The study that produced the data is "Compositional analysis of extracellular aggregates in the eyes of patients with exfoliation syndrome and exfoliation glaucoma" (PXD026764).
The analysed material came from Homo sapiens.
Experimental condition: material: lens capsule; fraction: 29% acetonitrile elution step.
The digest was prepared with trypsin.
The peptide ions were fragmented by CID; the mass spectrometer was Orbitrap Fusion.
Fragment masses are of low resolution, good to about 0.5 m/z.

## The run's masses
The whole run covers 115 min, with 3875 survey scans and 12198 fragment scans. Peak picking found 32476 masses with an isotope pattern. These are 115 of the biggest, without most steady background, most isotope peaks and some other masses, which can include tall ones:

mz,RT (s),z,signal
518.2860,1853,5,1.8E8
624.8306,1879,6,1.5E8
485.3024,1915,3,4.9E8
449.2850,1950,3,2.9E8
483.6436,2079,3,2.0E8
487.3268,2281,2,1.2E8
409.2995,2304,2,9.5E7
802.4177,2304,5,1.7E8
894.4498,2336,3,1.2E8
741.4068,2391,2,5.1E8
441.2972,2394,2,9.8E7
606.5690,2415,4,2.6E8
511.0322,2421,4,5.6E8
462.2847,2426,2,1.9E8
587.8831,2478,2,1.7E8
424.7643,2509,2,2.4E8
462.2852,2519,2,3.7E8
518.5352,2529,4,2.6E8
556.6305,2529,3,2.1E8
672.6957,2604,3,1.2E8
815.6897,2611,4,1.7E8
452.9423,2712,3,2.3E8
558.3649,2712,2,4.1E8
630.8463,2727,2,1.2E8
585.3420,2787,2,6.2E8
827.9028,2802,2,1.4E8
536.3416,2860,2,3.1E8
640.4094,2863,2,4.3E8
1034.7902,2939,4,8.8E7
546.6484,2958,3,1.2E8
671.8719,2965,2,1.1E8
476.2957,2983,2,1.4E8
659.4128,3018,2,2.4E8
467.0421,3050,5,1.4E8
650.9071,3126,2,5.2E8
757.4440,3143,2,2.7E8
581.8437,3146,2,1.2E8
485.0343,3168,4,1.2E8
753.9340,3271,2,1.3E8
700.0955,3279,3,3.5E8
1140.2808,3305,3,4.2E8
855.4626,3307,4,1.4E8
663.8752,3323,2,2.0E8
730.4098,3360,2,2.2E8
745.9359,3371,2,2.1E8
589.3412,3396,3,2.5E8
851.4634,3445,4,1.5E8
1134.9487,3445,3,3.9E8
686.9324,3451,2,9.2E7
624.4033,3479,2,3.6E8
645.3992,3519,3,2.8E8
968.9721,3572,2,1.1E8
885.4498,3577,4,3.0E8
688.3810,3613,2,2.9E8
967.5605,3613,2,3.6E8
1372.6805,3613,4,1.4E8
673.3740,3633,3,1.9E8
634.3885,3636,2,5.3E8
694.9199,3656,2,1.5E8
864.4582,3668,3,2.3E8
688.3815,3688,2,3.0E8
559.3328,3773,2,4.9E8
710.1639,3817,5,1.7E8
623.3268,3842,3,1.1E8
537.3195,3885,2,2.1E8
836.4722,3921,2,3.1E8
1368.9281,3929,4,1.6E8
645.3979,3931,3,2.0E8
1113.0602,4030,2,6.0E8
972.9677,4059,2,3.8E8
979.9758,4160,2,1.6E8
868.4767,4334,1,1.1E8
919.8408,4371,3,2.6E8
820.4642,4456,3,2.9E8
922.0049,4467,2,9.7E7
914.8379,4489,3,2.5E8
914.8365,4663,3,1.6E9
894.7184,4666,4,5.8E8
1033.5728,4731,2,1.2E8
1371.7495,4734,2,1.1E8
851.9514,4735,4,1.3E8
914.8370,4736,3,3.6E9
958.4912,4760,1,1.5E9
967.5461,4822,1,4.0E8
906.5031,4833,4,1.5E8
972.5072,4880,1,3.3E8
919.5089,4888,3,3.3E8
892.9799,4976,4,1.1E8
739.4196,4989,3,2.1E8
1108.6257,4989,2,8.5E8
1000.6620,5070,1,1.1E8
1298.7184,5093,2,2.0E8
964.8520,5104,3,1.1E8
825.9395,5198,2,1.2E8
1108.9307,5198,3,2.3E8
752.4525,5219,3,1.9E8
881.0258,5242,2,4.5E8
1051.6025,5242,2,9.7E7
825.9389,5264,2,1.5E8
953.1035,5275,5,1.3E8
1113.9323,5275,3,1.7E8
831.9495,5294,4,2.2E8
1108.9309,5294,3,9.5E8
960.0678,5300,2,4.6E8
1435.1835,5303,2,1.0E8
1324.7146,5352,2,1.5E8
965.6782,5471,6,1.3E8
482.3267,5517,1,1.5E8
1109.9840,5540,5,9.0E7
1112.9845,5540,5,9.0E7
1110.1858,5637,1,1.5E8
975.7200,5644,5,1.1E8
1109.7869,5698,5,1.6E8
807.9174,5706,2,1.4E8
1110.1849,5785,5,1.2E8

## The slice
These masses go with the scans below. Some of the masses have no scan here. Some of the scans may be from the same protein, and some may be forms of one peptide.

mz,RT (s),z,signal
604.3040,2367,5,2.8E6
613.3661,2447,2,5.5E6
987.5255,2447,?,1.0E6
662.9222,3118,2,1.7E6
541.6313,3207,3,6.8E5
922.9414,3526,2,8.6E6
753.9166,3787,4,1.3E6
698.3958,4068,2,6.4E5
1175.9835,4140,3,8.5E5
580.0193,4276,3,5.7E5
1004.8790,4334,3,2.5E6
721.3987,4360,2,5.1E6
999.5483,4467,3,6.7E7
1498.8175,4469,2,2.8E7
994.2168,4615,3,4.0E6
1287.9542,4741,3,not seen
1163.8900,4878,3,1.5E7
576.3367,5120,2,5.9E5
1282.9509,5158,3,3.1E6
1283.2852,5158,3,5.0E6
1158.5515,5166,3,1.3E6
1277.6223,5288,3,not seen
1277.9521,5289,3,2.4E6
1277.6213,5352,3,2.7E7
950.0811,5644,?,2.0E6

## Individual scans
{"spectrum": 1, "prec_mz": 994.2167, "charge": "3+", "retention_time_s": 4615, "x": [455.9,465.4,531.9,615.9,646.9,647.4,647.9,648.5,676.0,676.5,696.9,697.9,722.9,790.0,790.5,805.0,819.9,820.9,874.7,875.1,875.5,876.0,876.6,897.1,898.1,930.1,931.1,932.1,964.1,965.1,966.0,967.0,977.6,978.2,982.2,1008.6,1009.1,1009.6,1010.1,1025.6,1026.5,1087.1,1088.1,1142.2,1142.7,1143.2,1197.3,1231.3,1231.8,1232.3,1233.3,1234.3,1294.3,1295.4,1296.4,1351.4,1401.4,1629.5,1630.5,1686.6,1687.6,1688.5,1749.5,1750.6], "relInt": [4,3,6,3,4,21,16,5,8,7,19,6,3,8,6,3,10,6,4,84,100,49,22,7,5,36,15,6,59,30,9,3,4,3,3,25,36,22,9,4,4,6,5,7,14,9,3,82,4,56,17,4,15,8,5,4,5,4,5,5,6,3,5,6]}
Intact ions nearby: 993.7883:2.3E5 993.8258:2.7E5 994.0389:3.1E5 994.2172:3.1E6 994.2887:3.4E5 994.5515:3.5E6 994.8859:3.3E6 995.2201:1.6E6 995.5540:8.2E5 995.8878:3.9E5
What each peak is:
* 531.9 = y3 +GVK[+229.1629]
* 646.9 = y4 +D
* 930.1 = y7 +P[+15.9949]GI
* 465.4 = y7^2
* 1294.3 = y11
* 647.4 = y11^2
* 1351.4 = y12 +G
* 676.0 = y12^2
* 790.0 = y14^2 +PM
* 1749.5 = y16 +P[+15.9949]G
* 875.5 = y16^2
* 1009.1 = y19^2 +PGL
* 1142.7 = y22^2 +PGL
* 696.9 = b5
* 964.1 = b8 +PGL
* 1231.3 = b11 +PGL
* 1401.4 = b13 +P[+15.9949]G
* 1629.5 = b15 +PM
* 1686.6 = b16 +G
* 1025.6 = b20^2
* 697.9 = b5+i
* 931.1 = y7+i
* 965.1 = b8+i
* 1295.4 = y11+i
* 1630.5 = b15+i
* 1687.6 = b16+i
* 1750.6 = y16+i
Assignment: [+229.1629]-GPQGQPGLPGLP[+15.9949]GPMGPPGLP[+15.9949]GIDGVK[+229.1629]
Confidence: speculative, 35%
Next best: nothing close
Protein: Collagen alpha-1(IV) chain (COL4A1, P02462), if the peptide is right

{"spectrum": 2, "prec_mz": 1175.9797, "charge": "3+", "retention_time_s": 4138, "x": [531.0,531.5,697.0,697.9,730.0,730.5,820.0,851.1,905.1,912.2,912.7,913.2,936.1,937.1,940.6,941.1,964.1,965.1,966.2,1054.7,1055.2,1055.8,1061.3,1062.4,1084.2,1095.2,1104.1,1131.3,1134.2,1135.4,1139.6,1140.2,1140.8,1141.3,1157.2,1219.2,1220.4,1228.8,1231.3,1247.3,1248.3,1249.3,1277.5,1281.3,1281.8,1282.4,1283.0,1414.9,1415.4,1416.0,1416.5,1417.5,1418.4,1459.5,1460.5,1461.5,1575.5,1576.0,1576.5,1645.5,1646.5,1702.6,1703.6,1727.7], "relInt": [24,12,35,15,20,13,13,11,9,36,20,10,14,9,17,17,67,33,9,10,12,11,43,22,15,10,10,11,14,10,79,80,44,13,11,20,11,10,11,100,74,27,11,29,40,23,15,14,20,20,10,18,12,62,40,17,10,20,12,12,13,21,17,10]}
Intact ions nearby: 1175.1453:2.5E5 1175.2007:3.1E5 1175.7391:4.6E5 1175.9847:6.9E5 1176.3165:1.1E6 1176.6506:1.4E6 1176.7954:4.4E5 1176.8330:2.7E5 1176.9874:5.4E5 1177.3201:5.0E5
What each peak is:
* 905.1 = y4
* 1061.3 = y6 +GV
* 1459.5 = y10
* 912.2 = y14^2
* 941.1 = y15^2 +G
* 1055.2 = y17^2 +PM
* 1140.2 = y19^2 +P[+15.9949]G
* 1281.8 = y22^2 +P[+15.9949]GL
* 1415.4 = y25^2 +PGL
* 697.0 = b5
* 851.1 = b7 +PG
* 964.1 = b8 +L
* 1134.2 = b10 +P[+15.9949]G
* 1247.3 = b11 +L
* 1417.5 = b13 +P[+15.9949]G
* 1645.5 = b15 +PM
* 1702.6 = b16 +G
* 1576.0 = b29^2
* 531.0 = y3-NH3 or y6^2
* 697.9 = b5+i
* 965.1 = b8+i
* 1062.4 = y6+i
* 1248.3 = b11+i
* 1418.4 = b13+i
* 1460.5 = y10+i
* 1646.5 = b15+i
* 1703.6 = b16+i
Assignment: [+229.1629]-GPQGQPGLP[+15.9949]GLP[+15.9949]GPMGPPGLP[+15.9949]GIDGVK[+229.1629]GDK[+229.1629]
Confidence: speculative, 35%
Next best: nothing close
Protein: Collagen alpha-1(IV) chain (COL4A1, P02462), if the peptide is right

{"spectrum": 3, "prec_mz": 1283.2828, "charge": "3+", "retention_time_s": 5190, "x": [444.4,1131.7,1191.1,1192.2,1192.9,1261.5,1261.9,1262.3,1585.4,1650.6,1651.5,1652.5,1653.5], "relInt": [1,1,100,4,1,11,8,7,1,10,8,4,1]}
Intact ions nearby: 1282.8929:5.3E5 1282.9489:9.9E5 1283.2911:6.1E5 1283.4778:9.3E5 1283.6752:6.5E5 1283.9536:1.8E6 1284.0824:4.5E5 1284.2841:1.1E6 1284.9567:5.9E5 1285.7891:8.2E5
What each peak is: no assignments
Assignment: [+229.1629]-NDYSYWLSTPEPMPMSM[+15.9949]APITGEN[+0.9840]IRPFISR picked at isotope +1
Confidence: speculative, 25%
Next best: [+229.1629]-N[+0.9840]DYSYWLSTPEPMPMSM[+15.9949]APITGEN[+0.9840]IRPFISR (speculative, 5%); [+229.1629]-N[+0.9840]DYSYWLSTPEPM[+15.9949]PMSMAPITGEN[+0.9840]IRPFISR (speculative, 5%)
Protein: Collagen alpha-1(IV) chain (COL4A1, P02462), if the peptide is right

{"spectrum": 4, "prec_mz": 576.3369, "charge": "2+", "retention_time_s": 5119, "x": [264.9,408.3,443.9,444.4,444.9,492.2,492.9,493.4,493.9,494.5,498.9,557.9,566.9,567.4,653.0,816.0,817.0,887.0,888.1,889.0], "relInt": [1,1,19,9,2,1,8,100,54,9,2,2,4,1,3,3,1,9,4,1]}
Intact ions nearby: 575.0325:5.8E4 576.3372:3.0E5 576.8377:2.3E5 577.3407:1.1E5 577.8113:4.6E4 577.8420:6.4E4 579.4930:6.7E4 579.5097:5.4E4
What each peak is:
* 264.9 = y2 +VF
* 653.0 = b4
* 816.0 = b5 +Y
* 887.0 = b6 +A
* 566.9 = parent-H2O^2
* 817.0 = b5+i
* 888.1 = b6+i
Assignment: [+229.1629]-NPVIYAVF
Confidence: fair, 65%
Next best: nothing close
Protein: Semaphorin-3F (SEMA3F, Q13275), if the peptide is right

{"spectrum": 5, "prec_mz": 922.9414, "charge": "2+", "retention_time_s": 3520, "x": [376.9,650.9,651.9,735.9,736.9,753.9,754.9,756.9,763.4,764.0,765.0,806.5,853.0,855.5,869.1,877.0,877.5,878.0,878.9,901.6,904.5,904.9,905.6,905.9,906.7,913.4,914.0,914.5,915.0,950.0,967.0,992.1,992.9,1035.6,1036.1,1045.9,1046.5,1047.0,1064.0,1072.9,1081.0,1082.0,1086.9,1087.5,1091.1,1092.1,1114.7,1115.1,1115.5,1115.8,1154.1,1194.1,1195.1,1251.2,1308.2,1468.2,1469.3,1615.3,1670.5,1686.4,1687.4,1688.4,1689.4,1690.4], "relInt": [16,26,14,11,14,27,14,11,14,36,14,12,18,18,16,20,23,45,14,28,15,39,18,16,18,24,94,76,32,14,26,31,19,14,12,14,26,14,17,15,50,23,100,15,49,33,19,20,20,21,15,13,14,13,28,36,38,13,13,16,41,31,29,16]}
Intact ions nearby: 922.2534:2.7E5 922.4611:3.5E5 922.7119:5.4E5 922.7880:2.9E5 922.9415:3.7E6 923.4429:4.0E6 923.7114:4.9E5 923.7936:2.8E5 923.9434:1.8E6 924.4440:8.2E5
What each peak is:
* 753.9 = y6
* 853.0 = y7 +V
* 967.0 = y8 +N
* 1081.0 = y9 +N
* 1194.1 = y10 +I
* 1308.2 = y11 +N
* 1468.2 = y12 +C[+57.0215]
* 376.9 = b1 +[+229.1629]-F
* 650.9 = b3 +C[+57.0215]N
* 764.0 = b4 +I
* 878.0 = b5 +N
* 992.1 = b6 +N
* 1091.1 = b7 +V
* 1251.2 = b8 +C[+57.0215]
* 1670.5 = b12
* 736.9 = y6-NH3
* 950.0 = y8-NH3
* 1064.0 = y9-NH3
* 735.9 = y6-H2O or a4
* 914.0 = parent-H2O^2
* 914.5 = parent-NH3^2
* 651.9 = b3+i
* 754.9 = y6+i
* 765.0 = b4+i
* 878.9 = b5+i
* 992.9 = b6+i
* 1082.0 = y9+i
* 1092.1 = b7+i
* 1469.3 = y12+i
Assignment: [+229.1629]-FC[+57.0215]NINNVC[+57.0215]NFASR
Confidence: firm, 99%
Next best: nothing close
Protein: Collagen alpha-1(IV) chain (COL4A1, P02462) (or a close relative)

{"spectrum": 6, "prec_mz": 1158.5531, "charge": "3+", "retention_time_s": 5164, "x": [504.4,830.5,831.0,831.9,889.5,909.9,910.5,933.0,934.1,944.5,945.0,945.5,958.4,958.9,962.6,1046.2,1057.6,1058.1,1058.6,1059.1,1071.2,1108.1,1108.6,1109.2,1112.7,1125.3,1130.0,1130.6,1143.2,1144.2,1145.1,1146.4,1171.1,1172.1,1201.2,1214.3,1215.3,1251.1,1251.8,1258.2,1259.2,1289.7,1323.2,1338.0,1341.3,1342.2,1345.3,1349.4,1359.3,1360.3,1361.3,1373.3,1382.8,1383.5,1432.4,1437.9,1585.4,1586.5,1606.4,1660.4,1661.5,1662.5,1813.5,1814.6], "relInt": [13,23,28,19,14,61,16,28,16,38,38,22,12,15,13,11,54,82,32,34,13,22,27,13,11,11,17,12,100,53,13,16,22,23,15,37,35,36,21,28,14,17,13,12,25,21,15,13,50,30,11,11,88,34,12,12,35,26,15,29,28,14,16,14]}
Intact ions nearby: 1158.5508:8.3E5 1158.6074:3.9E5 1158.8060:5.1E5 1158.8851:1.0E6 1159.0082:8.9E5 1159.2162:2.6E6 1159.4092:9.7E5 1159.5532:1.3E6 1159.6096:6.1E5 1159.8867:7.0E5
What each peak is:
* 933.0 = y8
* 1046.2 = y9 +I
* 1143.2 = y10 +P
* 1214.3 = y11 +A
* 1345.3 = y12 +M
* 1432.4 = y13 +S
* 1660.4 = y15 +PM
* 831.0 = y15^2
* 945.0 = y17^2 +PM
* 1057.6 = y19^2 +PE
* 1108.6 = y20^2 +T
* 1382.8 = y24^2
* 1058.1 = b6
* 1171.1 = b7 +L
* 1258.2 = b8 +S
* 1359.3 = b9 +T
* 1585.4 = b11 +PE
* 1813.5 = b13 +PM
* 1130.0 = b17^2
* 1606.4 = b26^2
* 1125.3 = y10-H2O
* 934.1 = y8+i
* 1144.2 = y10+i
* 1215.3 = y11+i
* 1259.2 = b8+i
* 1360.3 = b9+i
* 1586.5 = b11+i
* 1661.5 = y15+i
* 1814.6 = b13+i
Assignment: [+229.1629]-NDYSYWLSTPEPMPMSMAPITGENIRPF
Confidence: firm, 99%
Next best: nothing close
Protein: Collagen alpha-1(IV) chain (COL4A1, P02462)

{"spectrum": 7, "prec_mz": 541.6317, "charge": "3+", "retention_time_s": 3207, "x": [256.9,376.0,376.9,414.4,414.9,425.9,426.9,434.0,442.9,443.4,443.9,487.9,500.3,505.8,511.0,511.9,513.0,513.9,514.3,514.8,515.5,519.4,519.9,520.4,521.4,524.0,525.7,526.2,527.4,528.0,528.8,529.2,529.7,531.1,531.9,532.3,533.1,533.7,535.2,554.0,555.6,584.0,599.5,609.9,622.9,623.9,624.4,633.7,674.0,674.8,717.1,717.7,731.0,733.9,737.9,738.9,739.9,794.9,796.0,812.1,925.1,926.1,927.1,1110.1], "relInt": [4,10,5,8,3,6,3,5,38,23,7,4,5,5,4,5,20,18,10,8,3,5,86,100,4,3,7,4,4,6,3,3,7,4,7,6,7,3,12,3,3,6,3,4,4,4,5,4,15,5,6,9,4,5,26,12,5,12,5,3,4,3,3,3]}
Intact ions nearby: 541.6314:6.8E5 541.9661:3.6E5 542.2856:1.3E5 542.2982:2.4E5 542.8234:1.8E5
What each peak is:
* 376.0 = y1 +K[+229.1629]
* 513.0 = y2 +H
* 584.0 = y3 +A
* 414.4 = y5^2 +PF
* 442.9 = y6^2 +G
* 622.9 = b3 +[+229.1629]-M[+15.9949]VF
* 737.9 = b4 +N[+0.9840]
* 794.9 = b5 +G
* 520.4 = b7^2 +PF
* 1110.1 = b8 +A
* 738.9 = b4+i
* 796.0 = b5+i
Assignment: [+229.1629]-M[+15.9949]VFN[+0.9840]GPFAHK[+229.1629]
Confidence: good, 90%
Next best: nothing close
Protein: Semaphorin-3F (SEMA3F, Q13275)

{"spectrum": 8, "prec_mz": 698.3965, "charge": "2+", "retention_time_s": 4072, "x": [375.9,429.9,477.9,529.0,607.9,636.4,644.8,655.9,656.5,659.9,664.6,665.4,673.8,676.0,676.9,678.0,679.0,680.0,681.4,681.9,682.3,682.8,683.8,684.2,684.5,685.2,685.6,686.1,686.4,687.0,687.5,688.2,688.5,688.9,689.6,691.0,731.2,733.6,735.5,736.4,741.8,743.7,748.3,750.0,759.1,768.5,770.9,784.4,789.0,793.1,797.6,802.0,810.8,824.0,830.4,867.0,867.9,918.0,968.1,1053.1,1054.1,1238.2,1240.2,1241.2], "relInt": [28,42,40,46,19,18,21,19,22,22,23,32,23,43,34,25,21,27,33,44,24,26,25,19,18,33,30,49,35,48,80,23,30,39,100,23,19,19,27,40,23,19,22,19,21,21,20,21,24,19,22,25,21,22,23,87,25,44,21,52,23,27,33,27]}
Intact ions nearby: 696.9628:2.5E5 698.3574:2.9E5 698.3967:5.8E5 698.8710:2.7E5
What each peak is:
* 477.9 = y4
* 867.0 = y7 +PYE
* 1053.1 = y9 +SV
* 429.9 = b2 +[+229.1629]-IS
* 529.0 = b3 +V
* 918.0 = b6 +PYE
* 607.9 = b4-H2O
* 867.9 = y7+i
* 1054.1 = y9+i
Assignment: [+229.1629]-ISVPYEGVFR
Confidence: speculative, 30%
Next best: nothing close
Protein: Interleukin-34 (IL34, Q6ZMJ4), if the peptide is right

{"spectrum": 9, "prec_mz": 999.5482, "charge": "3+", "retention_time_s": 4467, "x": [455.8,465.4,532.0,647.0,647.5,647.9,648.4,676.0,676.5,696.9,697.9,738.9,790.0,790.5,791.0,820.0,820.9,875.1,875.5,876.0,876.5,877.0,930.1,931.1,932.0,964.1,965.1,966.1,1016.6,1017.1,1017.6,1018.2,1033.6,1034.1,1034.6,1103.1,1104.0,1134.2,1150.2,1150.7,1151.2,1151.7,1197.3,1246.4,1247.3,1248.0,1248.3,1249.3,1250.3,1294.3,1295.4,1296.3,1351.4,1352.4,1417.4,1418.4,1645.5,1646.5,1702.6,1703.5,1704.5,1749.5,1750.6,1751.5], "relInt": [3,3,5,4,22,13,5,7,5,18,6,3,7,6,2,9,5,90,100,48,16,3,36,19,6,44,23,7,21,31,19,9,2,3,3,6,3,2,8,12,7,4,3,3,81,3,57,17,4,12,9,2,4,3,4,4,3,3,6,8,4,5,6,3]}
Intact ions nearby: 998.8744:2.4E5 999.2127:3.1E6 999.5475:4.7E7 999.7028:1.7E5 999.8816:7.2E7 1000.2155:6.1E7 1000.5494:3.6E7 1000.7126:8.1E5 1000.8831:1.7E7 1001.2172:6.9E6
What each peak is:
* 532.0 = y3 +GVK[+229.1629]
* 647.0 = y4 +D
* 930.1 = y7 +P[+15.9949]GI
* 1197.3 = y10 +PGL
* 1294.3 = y11 +P
* 647.5 = y11^2
* 1351.4 = y12 +G
* 790.0 = y14^2 +PM
* 1749.5 = y16 +P[+15.9949]G
* 875.5 = y16^2
* 1017.1 = y19^2 +P[+15.9949]GL
* 1150.7 = y22^2 +PGL
* 696.9 = b5
* 964.1 = b8 +PGL
* 1134.2 = b10 +P[+15.9949]G
* 1247.3 = b11 +L
* 1417.4 = b13 +P[+15.9949]G
* 1645.5 = b15 +PM
* 1702.6 = b16 +G
* 1033.6 = b20^2
* 697.9 = b5+i
* 931.1 = y7+i
* 965.1 = b8+i
* 1295.4 = y11+i
* 1352.4 = y12+i
* 1418.4 = b13+i
* 1646.5 = b15+i
* 1703.5 = b16+i
* 1750.6 = y16+i
Assignment: [+229.1629]-GPQGQPGLP[+15.9949]GLP[+15.9949]GPMGPPGLP[+15.9949]GIDGVK[+229.1629]
Confidence: speculative, 35%
Next best: nothing close
Protein: Collagen alpha-1(IV) chain (COL4A1, P02462), if the peptide is right

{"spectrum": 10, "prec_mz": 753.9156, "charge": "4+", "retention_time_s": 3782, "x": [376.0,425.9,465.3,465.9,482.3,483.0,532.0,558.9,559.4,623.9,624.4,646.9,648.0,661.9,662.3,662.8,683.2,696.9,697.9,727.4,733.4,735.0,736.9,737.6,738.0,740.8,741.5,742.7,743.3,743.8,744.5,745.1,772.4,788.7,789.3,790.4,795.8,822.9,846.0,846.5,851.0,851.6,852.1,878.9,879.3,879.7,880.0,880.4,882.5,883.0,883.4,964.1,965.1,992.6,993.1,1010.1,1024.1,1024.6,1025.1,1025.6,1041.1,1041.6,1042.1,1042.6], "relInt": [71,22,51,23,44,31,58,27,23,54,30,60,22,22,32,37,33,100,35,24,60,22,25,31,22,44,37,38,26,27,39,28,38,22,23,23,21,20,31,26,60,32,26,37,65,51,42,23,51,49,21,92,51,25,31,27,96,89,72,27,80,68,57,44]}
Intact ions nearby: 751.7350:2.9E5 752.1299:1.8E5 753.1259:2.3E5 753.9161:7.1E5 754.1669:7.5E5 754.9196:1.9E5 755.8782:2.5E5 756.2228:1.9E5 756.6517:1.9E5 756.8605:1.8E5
What each peak is: no assignments
Assignment: none found

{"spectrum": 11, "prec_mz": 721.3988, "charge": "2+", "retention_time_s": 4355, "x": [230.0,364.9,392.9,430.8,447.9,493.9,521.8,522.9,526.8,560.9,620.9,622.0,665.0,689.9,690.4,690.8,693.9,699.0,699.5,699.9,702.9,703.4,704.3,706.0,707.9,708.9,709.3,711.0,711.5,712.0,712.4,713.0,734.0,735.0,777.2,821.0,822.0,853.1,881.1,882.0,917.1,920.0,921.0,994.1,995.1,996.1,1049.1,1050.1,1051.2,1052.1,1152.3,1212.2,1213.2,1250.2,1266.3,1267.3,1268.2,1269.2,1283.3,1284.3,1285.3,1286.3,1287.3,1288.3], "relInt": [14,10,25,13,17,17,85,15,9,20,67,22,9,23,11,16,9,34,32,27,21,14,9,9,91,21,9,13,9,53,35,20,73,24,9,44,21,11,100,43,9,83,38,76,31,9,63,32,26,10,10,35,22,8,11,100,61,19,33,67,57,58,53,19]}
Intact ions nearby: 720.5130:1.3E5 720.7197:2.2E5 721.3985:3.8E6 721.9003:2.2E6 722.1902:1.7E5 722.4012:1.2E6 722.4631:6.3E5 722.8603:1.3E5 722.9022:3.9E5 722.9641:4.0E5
What each peak is:
* 447.9 = y4
* 560.9 = y5 +L
* 707.9 = y6 +F
* 821.0 = y7 +L
* 920.0 = y8 +V
* 1049.1 = y9 +E
* 392.9 = b1 +[+229.1629]-Y
* 521.8 = b2 +E
* 620.9 = b3 +V
* 734.0 = b4 +L
* 881.1 = b5 +F
* 994.1 = b6 +L
* 1152.3 = b8 +GT
* 1267.3 = b9 +D
* 430.8 = y4-NH3
* 364.9 = a1
* 493.9 = a2
* 706.0 = a4
* 853.1 = a5
* 712.0 = parent-H2O^2
* 522.9 = b2+i
* 622.0 = b3+i
* 708.9 = y6+i
* 735.0 = b4+i
* 822.0 = y7+i
* 882.0 = b5+i
* 921.0 = y8+i
* 995.1 = b6+i
* 1050.1 = y9+i
* 1268.2 = b9+i
Assignment: [+229.1629]-YEVLFLGTDR
Confidence: firm, 99%
Next best: nothing close
Protein: Semaphorin-3F (SEMA3F, Q13275)

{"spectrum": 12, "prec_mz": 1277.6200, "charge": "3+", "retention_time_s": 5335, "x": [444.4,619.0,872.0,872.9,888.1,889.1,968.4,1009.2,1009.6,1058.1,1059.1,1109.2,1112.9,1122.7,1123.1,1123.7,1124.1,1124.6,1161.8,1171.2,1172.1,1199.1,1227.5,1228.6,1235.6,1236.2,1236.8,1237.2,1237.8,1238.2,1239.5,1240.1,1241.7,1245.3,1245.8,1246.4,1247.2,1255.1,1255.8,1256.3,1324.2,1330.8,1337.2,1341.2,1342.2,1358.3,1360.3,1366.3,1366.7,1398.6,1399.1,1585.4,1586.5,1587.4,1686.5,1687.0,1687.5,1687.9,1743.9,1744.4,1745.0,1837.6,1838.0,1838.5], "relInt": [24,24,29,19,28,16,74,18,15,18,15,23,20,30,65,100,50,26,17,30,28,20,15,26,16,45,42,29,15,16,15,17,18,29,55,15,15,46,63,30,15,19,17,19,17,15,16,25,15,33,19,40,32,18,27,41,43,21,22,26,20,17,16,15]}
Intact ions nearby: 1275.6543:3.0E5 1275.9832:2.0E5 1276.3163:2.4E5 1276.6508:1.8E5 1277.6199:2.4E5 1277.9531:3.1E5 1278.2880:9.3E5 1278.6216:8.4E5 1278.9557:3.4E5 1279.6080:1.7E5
Compared with scan 6, the neutral mass is about 357.20 Da heavier. Recurring here: scan 6's b6, b7 and b11. Moved by the same mass, divided by the ion's charge: scan 6's y15^2 to 1009.2 (y18^2 here), y17^2 to 1123.7 (y20^2 here), y19^2 to 1236.2 (y22^2 here).
What each peak is:
* 619.0 = y5
* 888.1 = y7 +IR
* 444.4 = y7^2
* 1009.2 = y18^2
* 1123.7 = y20^2 +PM
* 1236.2 = y22^2 +PE
* 1330.8 = y24^2 +ST
* 1687.0 = y29^2
* 1744.4 = y30^2 +D
* 872.0 = b5
* 1058.1 = b6 +W
* 1171.2 = b7 +L
* 1585.4 = b11
* 1227.5 = y22-H2O^2
* 1240.1 = b8-H2O
* 872.9 = b5+i
* 889.1 = y7+i
* 1059.1 = b6+i
* 1586.5 = b11+i
Assignment: [+229.1629]-NDYSYWLSTPEPMPMSMAPITGEN[+0.9840]IRPFISR
Confidence: tentative, 55%
Next best: [+229.1629]-N[+0.9840]DYSYWLSTPEPMPMSMAPITGENIRPFISR (speculative, 15%)
Protein: Collagen alpha-1(IV) chain (COL4A1, P02462), if the peptide is right

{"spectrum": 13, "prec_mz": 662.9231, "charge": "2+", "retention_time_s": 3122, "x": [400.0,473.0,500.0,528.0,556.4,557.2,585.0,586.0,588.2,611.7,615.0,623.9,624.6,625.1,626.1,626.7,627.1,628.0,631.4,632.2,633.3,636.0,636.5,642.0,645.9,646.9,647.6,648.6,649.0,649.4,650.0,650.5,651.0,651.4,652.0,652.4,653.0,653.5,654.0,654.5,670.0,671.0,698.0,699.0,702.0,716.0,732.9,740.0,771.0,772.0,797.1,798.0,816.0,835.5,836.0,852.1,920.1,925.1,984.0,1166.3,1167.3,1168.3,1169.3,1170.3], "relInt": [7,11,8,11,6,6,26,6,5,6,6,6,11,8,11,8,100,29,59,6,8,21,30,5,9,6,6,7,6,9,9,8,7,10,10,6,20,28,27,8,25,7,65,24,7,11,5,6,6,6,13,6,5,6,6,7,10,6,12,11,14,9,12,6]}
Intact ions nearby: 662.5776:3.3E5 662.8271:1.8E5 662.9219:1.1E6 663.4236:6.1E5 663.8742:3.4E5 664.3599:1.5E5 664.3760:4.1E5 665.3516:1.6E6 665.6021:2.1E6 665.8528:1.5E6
What each peak is:
* 473.0 = y2 +PK[+229.1629]
* 627.1 = y4 +PG
* 797.1 = y6 +GL
* 925.1 = y7 +Q
* 400.0 = b2 +[+229.1629]-GL
* 528.0 = b3 +Q
* 585.0 = b4 +G
* 698.0 = b5 +L
* 852.1 = b7 +PG
* 500.0 = a3
* 653.5 = parent-H2O^2
* 586.0 = b4+i
* 628.0 = y4+i
* 699.0 = b5+i
* 798.0 = y6+i
Assignment: [+229.1629]-GLQGLPGPK[+229.1629]
Confidence: good, 90%
Next best: nothing close
Protein: Collagen alpha-1(IV) chain (COL4A1, P02462)

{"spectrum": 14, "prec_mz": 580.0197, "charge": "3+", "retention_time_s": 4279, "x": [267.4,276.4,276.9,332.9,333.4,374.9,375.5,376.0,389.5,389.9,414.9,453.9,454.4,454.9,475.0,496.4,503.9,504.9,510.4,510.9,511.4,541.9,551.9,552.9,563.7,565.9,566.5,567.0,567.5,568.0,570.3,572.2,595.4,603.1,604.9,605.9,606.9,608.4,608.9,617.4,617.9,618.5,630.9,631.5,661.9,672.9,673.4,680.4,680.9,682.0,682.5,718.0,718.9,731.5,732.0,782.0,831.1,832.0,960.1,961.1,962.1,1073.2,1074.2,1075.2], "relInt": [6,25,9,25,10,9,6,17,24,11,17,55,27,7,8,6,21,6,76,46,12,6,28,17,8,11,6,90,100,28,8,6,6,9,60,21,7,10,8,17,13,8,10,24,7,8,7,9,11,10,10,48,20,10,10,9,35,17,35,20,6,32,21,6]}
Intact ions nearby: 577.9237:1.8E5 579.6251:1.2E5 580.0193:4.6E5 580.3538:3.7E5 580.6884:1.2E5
What each peak is:
* 374.9 = y3 +VTR
* 503.9 = y4 +E
* 604.9 = y5 +T
* 718.0 = y6 +L
* 831.1 = y7 +L
* 960.1 = y8 +E
* 1073.2 = y9 +L
* 661.9 = y11^2 +HI
* 414.9 = b2 +K[+229.1629]G
* 551.9 = b3 +H
* 276.4 = b3^2
* 332.9 = b4^2 +I
* 389.5 = b5^2 +L
* 453.9 = b6^2 +E
* 510.4 = b7^2 +L
* 567.5 = b8^2 +L
* 617.4 = b9^2 +T
* 731.5 = b11^2 +EV
* 782.0 = b12^2 +T
* 504.9 = y4+i
* 605.9 = y5+i
* 718.9 = y6+i
* 832.0 = y7+i
* 961.1 = y8+i
* 1074.2 = y9+i
Assignment: K[+229.1629]GHILELLTEVTR
Confidence: fair, 70%
Next best: [+229.1629]-KGHILELLTEVTR (speculative, 25%)
Protein: Caspase-14 (CASP14, P31944), a common contaminant

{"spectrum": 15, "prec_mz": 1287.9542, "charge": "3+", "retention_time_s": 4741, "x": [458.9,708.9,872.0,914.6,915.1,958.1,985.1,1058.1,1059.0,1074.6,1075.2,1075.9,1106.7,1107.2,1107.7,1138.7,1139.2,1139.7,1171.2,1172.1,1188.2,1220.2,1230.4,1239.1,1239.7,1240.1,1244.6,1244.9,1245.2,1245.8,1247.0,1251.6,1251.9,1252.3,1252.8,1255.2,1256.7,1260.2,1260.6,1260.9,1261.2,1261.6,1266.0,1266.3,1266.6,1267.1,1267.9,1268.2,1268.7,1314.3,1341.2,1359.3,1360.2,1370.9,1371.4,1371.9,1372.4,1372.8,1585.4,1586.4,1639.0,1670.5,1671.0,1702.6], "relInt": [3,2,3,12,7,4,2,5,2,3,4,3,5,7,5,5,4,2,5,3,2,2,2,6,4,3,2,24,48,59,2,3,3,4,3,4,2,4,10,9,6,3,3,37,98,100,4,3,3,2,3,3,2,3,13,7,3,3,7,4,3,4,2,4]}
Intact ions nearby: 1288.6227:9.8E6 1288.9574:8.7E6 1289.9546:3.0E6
What each peak is: no assignments
Assignment: unassigned

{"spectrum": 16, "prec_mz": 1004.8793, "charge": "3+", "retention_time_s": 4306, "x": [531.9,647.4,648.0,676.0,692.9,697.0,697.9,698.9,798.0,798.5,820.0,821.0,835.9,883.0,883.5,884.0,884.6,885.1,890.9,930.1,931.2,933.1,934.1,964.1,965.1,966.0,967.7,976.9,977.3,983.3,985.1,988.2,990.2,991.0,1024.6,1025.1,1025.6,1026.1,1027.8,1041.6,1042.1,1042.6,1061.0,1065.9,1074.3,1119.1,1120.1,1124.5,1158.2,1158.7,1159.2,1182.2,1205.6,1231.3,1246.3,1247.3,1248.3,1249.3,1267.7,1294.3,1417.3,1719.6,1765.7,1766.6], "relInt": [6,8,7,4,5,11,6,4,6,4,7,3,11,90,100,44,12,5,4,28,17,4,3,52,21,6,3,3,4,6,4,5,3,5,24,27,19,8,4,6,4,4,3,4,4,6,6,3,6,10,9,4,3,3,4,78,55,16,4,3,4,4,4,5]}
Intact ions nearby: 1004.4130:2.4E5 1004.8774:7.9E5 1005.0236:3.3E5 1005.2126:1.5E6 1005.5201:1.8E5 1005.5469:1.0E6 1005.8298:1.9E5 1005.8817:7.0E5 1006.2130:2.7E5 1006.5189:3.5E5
What each peak is:
* 930.1 = y7
* 1294.3 = y11
* 798.0 = y14^2 +PM[+15.9949]G
* 1765.7 = y16 +P[+15.9949]G
* 883.5 = y16^2
* 1024.6 = y19^2 +P[+15.9949]GL
* 1158.7 = y22^2 +PGL
* 697.0 = b5
* 964.1 = b8 +PGL
* 1247.3 = b11 +P[+15.9949]GL
* 1417.3 = b13 +P[+15.9949]G
* 697.9 = b5+i
* 931.2 = y7+i
* 965.1 = b8+i
* 1248.3 = b11+i
Assignment: [+229.1629]-GPQGQPGLP[+15.9949]GLP[+15.9949]GPM[+15.9949]GPPGLP[+15.9949]GIDGVK[+229.1629]
Confidence: speculative, 20%
Next best: [+229.1629]-GPQGQPGLP[+15.9949]GLP[+15.9949]GP[+15.9949]MGPPGLP[+15.9949]GIDGVK[+229.1629] (speculative, 10%); [+229.1629]-GPQGQPGLP[+15.9949]GLP[+15.9949]GPMGPP[+15.9949]GLP[+15.9949]GIDGVK[+229.1629] (speculative, 5%)
Protein: Collagen alpha-1(IV) chain (COL4A1, P02462), if the peptide is right

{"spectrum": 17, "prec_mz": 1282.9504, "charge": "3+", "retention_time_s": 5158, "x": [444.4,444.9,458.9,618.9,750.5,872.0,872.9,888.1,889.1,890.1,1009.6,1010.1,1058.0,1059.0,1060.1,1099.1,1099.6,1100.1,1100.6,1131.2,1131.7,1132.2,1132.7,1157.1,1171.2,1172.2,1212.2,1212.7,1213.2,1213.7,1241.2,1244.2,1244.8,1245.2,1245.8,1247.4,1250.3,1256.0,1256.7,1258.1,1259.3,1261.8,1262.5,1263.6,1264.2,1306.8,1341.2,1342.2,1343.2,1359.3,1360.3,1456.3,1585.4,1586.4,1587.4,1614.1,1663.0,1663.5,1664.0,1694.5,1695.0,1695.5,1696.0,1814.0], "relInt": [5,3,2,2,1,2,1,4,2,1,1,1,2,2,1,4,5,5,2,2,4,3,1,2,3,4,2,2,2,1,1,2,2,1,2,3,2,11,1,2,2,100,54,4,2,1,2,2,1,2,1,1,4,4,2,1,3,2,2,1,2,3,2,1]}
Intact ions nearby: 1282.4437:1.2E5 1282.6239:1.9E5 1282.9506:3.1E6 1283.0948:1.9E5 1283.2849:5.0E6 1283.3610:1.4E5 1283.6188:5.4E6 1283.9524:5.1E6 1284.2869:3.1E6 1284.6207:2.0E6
What each peak is:
* 888.1 = y7
* 444.4 = y7^2
* 1132.2 = y9 +EN[+0.9840]
* 1131.7 = y20^2
* 1244.8 = y22^2 +PE
* 458.9 = b2 +[+229.1629]-ND
* 872.0 = b5 +YSY
* 1058.0 = b6 +W
* 1171.2 = b7 +L
* 1585.4 = b11
* 1663.0 = b27^2
* 1172.2 = y10-NH3
* 1342.2 = b9-NH3
* 872.9 = b5+i
* 889.1 = y7+i
* 1059.0 = b6+i
* 1343.2 = b9-NH3+i
* 1586.4 = b11+i
Assignment: [+229.1629]-NDYSYWLSTPEPM[+15.9949]PMSMAPITGEN[+0.9840]IRPFISR
Confidence: speculative, 25%
Next best: [+229.1629]-NDYSYWLSTPEP[+15.9949]MPMSMAPITGEN[+0.9840]IRPFISR (speculative, 15%); [+229.1629]-NDYSYWLSTPEPMPM[+15.9949]SMAPITGEN[+0.9840]IRPFISR (speculative, 10%); [+229.1629]-NDYSYWLSTPEPMPMSM[+15.9949]APITGEN[+0.9840]IRPFISR (speculative, 10%)
Protein: Collagen alpha-1(IV) chain (COL4A1, P02462), if the peptide is right

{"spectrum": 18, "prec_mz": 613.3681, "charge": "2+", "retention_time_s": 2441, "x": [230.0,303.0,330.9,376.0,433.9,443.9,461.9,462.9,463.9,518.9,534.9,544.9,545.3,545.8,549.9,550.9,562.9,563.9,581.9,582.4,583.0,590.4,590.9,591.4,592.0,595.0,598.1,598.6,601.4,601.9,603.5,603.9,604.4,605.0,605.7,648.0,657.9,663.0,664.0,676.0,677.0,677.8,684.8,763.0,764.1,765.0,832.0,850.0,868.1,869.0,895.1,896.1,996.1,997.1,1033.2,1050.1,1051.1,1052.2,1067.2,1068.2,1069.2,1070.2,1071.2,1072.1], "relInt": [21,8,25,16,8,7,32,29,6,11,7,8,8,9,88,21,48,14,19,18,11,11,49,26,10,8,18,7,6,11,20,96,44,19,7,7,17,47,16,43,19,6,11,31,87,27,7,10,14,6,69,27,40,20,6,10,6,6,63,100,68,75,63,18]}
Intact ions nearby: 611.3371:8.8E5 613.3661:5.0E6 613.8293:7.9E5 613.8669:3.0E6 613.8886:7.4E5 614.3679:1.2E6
What each peak is:
* 376.0 = y1 +K[+229.1629]
* 462.9 = y2 +S
* 549.9 = y3 +S
* 663.0 = y4 +I
* 764.1 = y5 +T
* 895.1 = y6 +M
* 330.9 = b1 +[+229.1629]-T
* 461.9 = b2 +M
* 562.9 = b3 +T
* 676.0 = b4 +I
* 763.0 = b5 +S
* 850.0 = b6 +S
* 443.9 = b2-H2O
* 544.9 = b3-H2O
* 832.0 = b6-H2O
* 303.0 = a1
* 433.9 = a2
* 534.9 = a3
* 648.0 = a4
* 603.9 = parent-H2O^2
* 463.9 = y2+i
* 550.9 = y3+i
* 563.9 = b3+i
* 664.0 = y4+i
* 677.0 = b4+i
* 765.0 = y5+i
* 896.1 = y6+i
Assignment: [+229.1629]-TMTISSK[+229.1629]
Confidence: good, 95%
Next best: nothing close
Protein: Semaphorin-3F (SEMA3F, Q13275)

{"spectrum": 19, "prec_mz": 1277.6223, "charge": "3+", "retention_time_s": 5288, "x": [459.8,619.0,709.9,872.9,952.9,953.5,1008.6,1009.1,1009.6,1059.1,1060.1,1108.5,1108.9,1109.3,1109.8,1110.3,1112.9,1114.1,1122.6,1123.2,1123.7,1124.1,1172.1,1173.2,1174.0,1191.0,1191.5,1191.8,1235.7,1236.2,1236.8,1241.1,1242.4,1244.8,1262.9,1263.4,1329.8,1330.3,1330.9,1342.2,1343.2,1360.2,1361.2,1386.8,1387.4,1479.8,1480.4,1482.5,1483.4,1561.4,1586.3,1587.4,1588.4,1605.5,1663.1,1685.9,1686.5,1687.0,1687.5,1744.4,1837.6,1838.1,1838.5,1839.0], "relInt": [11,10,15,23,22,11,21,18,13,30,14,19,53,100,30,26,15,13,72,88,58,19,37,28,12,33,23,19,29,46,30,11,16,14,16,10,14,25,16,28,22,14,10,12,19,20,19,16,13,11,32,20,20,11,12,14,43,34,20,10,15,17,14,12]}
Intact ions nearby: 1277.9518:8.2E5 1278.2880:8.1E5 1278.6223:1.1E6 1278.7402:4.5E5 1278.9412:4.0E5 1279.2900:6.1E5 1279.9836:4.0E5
Relative to scan 6, the neutral mass is about 357.21 Da heavier. Shifted by that mass, divided by the ion's charge: that scan's y17^2 to 1123.2 (y20^2 here), y19^2 to 1236.2 (y22^2 here), y24^2 to 1561.4 (y27^2 here).
What each peak is:
* 619.0 = y5
* 1008.6 = y18^2
* 1123.2 = y20^2 +PM
* 1236.2 = y22^2 +PE
* 1330.3 = y24^2 +ST
* 1386.8 = y25^2 +L
* 1479.8 = y26^2 +W
* 1561.4 = y27^2 +Y
* 1686.5 = y29^2 +YS
* 459.8 = b2 +[+229.1629]-N[+0.9840]D
* 709.9 = b4 +YS
* 872.9 = b5 +Y
* 1059.1 = b6 +W
* 1172.1 = b7 +L
* 1360.2 = b9 +ST
* 1586.3 = b11 +PE
* 1482.5 = y13-NH3
* 1342.2 = b9-H2O
* 1060.1 = b6+i
* 1173.2 = b7+i
* 1343.2 = b9-H2O+i
* 1361.2 = b9+i
* 1483.4 = y13-NH3+i
* 1587.4 = b11+i
Assignment: [+229.1629]-N[+0.9840]DYSYWLSTPEPMPMSMAPITGENIRPFISR
Confidence: fair, 75%
Next best: nothing close
Protein: Collagen alpha-1(IV) chain (COL4A1, P02462), if the peptide is right

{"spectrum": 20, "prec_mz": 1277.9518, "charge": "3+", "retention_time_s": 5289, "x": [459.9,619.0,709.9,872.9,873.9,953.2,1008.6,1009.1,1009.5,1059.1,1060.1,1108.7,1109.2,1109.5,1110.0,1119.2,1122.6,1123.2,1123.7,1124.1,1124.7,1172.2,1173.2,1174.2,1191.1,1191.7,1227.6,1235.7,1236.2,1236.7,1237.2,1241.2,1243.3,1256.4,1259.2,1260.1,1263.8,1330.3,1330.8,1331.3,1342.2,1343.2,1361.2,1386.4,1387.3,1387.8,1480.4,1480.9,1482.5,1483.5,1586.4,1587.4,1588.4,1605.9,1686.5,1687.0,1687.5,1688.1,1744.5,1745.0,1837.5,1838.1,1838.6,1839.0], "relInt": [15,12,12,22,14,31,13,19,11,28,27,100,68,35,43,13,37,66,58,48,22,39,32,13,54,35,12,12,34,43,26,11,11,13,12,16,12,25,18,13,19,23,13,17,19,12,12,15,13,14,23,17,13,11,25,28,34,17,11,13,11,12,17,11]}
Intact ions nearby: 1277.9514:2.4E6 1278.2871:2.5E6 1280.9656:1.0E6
What each peak is:
* 619.0 = y5
* 1009.1 = y18^2
* 1123.2 = y20^2 +PM
* 1236.7 = y22^2 +PE
* 1330.3 = y24^2 +ST
* 1387.3 = y25^2 +L
* 1480.4 = y26^2 +W
* 1687.0 = y29^2 +YSY
* 1744.5 = y30^2 +D
* 459.9 = b2 +[+229.1629]-N[+0.9840]D
* 709.9 = b4 +YS
* 872.9 = b5 +Y
* 1059.1 = b6 +W
* 1172.2 = b7 +L
* 1259.2 = b8 +S
* 1586.4 = b11 +TPE
* 1386.4 = y12-NH3
* 1482.5 = y13-H2O
* 1483.5 = y13-NH3
* 1241.2 = b8-H2O
* 1342.2 = b9-H2O
* 873.9 = b5+i
* 1173.2 = b7+i
* 1587.4 = b11+i
Assignment: [+229.1629]-N[+0.9840]DYSYWLSTPEPMPMSMAPITGEN[+0.9840]IRPFISR
Confidence: fair, 70%
Next best: [+229.1629]-N[+0.9840]DYSYWLSTPEPMPMSMAPITGENIRPFISR picked at isotope +1 (speculative, 10%); [+229.1629]-NDYSYWLSTPEPMPMSMAPITGEN[+0.9840]IRPFISR picked at isotope +1 (speculative, 5%)
Protein: Collagen alpha-1(IV) chain (COL4A1, P02462)

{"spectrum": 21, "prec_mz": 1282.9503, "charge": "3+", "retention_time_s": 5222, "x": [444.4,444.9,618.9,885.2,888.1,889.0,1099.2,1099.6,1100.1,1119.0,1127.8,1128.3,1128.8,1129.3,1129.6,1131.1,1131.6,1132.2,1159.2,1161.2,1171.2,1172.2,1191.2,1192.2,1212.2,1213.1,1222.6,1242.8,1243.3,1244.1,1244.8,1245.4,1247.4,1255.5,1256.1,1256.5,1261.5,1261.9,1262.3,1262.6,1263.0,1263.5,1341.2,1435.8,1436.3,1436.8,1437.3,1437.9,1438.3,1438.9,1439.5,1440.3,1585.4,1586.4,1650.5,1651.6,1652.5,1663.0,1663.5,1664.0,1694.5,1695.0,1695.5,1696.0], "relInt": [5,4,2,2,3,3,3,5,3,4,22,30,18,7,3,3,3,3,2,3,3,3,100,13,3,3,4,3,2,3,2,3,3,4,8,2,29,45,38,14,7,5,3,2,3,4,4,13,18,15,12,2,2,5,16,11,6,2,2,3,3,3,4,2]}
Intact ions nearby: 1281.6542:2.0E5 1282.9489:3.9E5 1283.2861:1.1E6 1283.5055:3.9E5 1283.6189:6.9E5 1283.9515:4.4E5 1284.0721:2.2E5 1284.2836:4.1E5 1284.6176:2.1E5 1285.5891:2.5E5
What each peak is: no assignments
Assignment: unidentified

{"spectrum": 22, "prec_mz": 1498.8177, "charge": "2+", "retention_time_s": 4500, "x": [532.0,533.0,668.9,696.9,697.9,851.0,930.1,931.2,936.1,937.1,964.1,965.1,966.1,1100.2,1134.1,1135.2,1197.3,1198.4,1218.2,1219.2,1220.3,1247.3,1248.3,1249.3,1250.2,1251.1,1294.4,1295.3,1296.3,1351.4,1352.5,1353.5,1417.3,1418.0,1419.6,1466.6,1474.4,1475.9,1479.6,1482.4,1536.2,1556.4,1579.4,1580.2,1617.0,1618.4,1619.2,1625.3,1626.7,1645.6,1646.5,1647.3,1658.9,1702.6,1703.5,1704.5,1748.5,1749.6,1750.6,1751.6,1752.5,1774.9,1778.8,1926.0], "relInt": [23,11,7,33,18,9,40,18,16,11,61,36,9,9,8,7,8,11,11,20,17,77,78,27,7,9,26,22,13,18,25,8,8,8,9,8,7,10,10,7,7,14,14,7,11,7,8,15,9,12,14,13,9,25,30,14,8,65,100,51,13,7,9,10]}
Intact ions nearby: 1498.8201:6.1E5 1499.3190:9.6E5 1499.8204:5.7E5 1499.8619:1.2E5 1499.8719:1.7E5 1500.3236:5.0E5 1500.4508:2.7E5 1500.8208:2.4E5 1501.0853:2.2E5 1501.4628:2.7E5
What each peak is:
* 532.0 = y3 +GVK[+229.1629]
* 930.1 = y7
* 1100.2 = y9 +GL
* 1197.3 = y10 +P
* 1294.4 = y11 +P
* 1351.4 = y12 +G
* 1482.4 = y13 +M
* 1579.4 = y14 +P
* 1749.6 = y16 +P[+15.9949]G
* 696.9 = b5
* 851.0 = b7 +PG
* 964.1 = b8 +L
* 1247.3 = b11 +P[+15.9949]GL
* 1417.3 = b13 +P[+15.9949]G
* 1645.6 = b15 +PM
* 1702.6 = b16 +G
* 668.9 = a5
* 936.1 = a8
* 533.0 = y3+i
* 697.9 = b5+i
* 931.2 = y7+i
* 965.1 = b8+i
* 1295.3 = y11+i
* 1580.2 = y14+i
* 1646.5 = b15+i
* 1703.5 = b16+i
Assignment: [+229.1629]-GPQGQPGLP[+15.9949]GLP[+15.9949]GPMGPPGLP[+15.9949]GIDGVK[+229.1629]
Confidence: speculative, 35%
Next best: nothing close
Protein: Collagen alpha-1(IV) chain (COL4A1, P02462), if the peptide is right

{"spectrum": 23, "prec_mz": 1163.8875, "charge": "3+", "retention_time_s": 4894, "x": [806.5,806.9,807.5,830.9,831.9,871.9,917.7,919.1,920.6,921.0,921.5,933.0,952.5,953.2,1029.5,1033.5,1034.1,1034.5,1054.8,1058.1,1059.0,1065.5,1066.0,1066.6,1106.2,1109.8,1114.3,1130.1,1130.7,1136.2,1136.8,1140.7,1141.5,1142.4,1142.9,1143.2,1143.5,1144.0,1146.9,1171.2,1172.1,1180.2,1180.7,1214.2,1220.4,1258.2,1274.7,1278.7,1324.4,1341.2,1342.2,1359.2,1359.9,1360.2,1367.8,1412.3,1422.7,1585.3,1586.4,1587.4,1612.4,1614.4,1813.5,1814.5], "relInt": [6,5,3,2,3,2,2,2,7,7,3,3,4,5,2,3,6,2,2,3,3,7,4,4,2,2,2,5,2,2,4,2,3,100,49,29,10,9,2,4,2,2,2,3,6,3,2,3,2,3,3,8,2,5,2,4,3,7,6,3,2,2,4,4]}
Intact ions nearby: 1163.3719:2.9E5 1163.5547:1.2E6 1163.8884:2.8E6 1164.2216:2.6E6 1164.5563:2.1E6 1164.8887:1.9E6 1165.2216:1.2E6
What each peak is:
* 1058.1 = b6
* 1171.2 = b7 +L
* 1258.2 = b8 +S
* 1359.2 = b9 +T
* 1585.3 = b11 +PE
* 1341.2 = b9-H2O
* 1059.0 = b6+i
* 1172.1 = b7+i
* 1586.4 = b11+i
Assignment: [+229.1629]-NDYSYWLSTPEPM[+15.9949]PMSMAPITGENIRPF
Confidence: speculative, 30%
Next best: [+229.1629]-NDYSYWLSTPEP[+15.9949]MPMSMAPITGENIRPF (speculative, 10%); [+229.1629]-NDYSYWLSTPEPMPM[+15.9949]SMAPITGENIRPF (speculative, 10%); [+229.1629]-NDYSYWLSTPEPMPMSM[+15.9949]APITGENIRPF (speculative, 5%)
Protein: Collagen alpha-1(IV) chain (COL4A1, P02462), if the peptide is right

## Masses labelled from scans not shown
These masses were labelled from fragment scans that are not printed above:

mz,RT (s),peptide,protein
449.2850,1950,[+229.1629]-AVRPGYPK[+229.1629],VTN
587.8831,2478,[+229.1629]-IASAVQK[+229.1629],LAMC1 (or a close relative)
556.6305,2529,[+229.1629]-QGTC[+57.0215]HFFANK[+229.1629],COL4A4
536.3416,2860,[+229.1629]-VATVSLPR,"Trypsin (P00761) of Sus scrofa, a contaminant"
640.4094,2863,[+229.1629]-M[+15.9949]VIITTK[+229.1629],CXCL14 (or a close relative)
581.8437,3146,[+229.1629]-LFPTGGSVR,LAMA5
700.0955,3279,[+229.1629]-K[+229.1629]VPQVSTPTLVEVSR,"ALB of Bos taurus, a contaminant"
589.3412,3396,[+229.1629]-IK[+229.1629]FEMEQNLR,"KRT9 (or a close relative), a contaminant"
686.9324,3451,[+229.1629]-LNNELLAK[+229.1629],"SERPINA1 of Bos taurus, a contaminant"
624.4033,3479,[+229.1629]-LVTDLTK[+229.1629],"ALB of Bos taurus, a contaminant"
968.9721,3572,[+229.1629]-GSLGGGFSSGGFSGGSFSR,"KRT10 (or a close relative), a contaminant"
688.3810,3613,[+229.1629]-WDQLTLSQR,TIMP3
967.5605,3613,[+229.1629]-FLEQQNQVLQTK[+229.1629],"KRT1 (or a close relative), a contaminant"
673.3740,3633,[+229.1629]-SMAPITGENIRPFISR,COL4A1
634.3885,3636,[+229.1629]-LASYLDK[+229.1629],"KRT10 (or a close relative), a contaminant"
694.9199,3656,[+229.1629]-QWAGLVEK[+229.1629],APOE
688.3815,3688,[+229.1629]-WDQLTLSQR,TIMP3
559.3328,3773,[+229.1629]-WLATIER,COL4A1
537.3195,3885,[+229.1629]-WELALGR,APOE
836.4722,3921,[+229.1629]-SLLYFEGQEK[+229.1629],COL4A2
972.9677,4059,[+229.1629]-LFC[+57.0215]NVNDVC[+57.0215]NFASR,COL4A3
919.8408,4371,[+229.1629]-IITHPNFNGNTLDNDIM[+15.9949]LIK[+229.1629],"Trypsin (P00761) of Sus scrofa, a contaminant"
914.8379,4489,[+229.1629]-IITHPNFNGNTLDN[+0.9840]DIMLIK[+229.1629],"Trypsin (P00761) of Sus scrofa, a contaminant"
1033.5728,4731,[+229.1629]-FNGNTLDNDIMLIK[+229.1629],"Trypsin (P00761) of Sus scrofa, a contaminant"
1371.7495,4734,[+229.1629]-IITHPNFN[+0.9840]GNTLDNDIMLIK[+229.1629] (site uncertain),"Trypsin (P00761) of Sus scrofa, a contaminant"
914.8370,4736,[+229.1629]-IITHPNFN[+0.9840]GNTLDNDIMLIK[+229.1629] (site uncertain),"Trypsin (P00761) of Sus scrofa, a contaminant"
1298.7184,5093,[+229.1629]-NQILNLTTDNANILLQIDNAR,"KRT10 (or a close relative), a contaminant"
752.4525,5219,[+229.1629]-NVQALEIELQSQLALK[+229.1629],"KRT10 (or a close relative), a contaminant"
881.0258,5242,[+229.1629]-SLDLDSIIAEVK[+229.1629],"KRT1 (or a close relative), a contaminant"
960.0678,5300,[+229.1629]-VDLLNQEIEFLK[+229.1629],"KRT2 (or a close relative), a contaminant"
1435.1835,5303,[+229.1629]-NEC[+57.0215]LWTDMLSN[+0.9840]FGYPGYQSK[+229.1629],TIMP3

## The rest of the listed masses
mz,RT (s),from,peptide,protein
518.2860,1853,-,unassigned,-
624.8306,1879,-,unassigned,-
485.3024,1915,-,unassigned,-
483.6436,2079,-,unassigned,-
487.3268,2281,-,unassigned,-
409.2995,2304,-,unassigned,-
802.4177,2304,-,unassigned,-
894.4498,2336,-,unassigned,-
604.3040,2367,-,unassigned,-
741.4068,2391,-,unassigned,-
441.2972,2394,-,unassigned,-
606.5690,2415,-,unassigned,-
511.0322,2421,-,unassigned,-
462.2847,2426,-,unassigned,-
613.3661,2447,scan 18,[+229.1629]-TMTISSK[+229.1629],SEMA3F
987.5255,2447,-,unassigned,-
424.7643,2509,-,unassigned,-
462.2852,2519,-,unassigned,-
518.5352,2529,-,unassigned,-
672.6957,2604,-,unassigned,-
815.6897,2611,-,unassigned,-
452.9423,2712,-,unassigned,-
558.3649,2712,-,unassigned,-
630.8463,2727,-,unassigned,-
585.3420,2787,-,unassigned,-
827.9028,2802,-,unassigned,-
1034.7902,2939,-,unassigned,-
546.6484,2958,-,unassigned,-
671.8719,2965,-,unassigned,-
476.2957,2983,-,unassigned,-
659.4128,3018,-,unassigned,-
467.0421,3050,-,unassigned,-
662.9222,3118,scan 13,[+229.1629]-GLQGLPGPK[+229.1629],COL4A1
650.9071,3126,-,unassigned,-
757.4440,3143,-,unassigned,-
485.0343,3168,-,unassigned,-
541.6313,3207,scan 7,[+229.1629]-M[+15.9949]VFN[+0.9840]GPFAHK[+229.1629],SEMA3F
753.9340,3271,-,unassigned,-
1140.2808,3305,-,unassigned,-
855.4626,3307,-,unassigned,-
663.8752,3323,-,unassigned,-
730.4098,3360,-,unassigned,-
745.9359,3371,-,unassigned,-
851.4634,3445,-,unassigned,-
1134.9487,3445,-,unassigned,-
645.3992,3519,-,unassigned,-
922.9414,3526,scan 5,[+229.1629]-FC[+57.0215]NINNVC[+57.0215]NFASR,COL4A1 (or a close relative)
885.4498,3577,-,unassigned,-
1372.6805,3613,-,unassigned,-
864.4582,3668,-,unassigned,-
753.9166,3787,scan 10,unassigned,-
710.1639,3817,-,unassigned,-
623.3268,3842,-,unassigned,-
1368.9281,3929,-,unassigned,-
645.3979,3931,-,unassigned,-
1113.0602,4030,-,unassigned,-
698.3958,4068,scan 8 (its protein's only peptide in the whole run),[+229.1629]-ISVPYEGVFR (only a guess),"IL34, if the peptide is right (rests on one peptide)"
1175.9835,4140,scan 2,[+229.1629]-GPQGQPGLP[+15.9949]GLP[+15.9949]GPMGPPGLP[+15.9949]GIDGVK[+229.1629]GDK[+229.1629] (only a guess),"COL4A1, if the peptide is right"
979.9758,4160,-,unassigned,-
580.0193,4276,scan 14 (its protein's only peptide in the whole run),K[+229.1629]GHILELLTEVTR (site uncertain),"CASP14, a contaminant (rests on one peptide)"
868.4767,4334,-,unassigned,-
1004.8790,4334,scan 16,[+229.1629]-GPQGQPGLP[+15.9949]GLP[+15.9949]GPM[+15.9949]GPPGLP[+15.9949]GIDGVK[+229.1629] (only a guess),"COL4A1, if the peptide is right"
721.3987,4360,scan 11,[+229.1629]-YEVLFLGTDR,SEMA3F
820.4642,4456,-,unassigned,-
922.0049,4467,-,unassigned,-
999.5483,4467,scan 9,[+229.1629]-GPQGQPGLP[+15.9949]GLP[+15.9949]GPMGPPGLP[+15.9949]GIDGVK[+229.1629] (only a guess),"COL4A1, if the peptide is right"
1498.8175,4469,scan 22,[+229.1629]-GPQGQPGLP[+15.9949]GLP[+15.9949]GPMGPPGLP[+15.9949]GIDGVK[+229.1629] (only a guess),"COL4A1, if the peptide is right"
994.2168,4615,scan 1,[+229.1629]-GPQGQPGLPGLP[+15.9949]GPMGPPGLP[+15.9949]GIDGVK[+229.1629] (only a guess),"COL4A1, if the peptide is right"
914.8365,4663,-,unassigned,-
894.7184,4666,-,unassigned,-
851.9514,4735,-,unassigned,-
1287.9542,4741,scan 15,unassigned,-
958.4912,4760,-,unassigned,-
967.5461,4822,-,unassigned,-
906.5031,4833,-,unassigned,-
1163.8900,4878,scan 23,[+229.1629]-NDYSYWLSTPEPM[+15.9949]PMSMAPITGENIRPF (only a guess),"COL4A1, if the peptide is right"
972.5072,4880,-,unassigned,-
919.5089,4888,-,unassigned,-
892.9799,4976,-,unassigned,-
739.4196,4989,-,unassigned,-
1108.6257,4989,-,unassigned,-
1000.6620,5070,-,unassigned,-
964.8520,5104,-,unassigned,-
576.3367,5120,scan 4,[+229.1629]-NPVIYAVF (uncertain),"SEMA3F, if the peptide is right"
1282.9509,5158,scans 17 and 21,[+229.1629]-NDYSYWLSTPEPM[+15.9949]PMSMAPITGEN[+0.9840]IRPFISR (only a guess),"COL4A1, if the peptide is right"
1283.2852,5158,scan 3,[+229.1629]-NDYSYWLSTPEPMPMSM[+15.9949]APITGEN[+0.9840]IRPFISR picked at isotope +1 (only a guess),"COL4A1, if the peptide is right"
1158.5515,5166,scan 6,[+229.1629]-NDYSYWLSTPEPMPMSMAPITGENIRPF,COL4A1
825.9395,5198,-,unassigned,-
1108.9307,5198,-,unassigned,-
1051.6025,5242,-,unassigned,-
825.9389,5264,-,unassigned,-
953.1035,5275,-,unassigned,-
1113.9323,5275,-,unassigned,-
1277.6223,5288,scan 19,[+229.1629]-N[+0.9840]DYSYWLSTPEPMPMSMAPITGENIRPFISR (uncertain),"COL4A1, if the peptide is right"
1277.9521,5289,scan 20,[+229.1629]-N[+0.9840]DYSYWLSTPEPMPMSMAPITGEN[+0.9840]IRPFISR (uncertain),COL4A1
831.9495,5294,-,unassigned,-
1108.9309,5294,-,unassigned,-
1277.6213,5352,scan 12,[+229.1629]-NDYSYWLSTPEPMPMSMAPITGEN[+0.9840]IRPFISR (uncertain),"COL4A1, if the peptide is right"
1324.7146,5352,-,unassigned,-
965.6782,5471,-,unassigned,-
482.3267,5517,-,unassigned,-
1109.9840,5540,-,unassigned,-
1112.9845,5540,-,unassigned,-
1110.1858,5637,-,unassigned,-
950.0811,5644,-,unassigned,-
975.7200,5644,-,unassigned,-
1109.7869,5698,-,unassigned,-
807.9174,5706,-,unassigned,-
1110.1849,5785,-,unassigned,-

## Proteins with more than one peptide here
- Scans 5, 6, 13 and 20: 4 peptides of Collagen alpha-1(IV) chain (COL4A1, P02462). These scans cover residues 1372-1380 and 1504-1547 of its 1669 residues. 1 of the peptides could also come from a close relative. Scans 1, 2, 3, 9, 12, 16, 17, 19, 22 and 23 may belong here too.
- Scans 7, 11 and 18: 3 peptides of Semaphorin-3F (SEMA3F, Q13275). These scans cover residues 381-390, 478-487 and 522-528 of its 785 residues. Scan 4 may belong here too.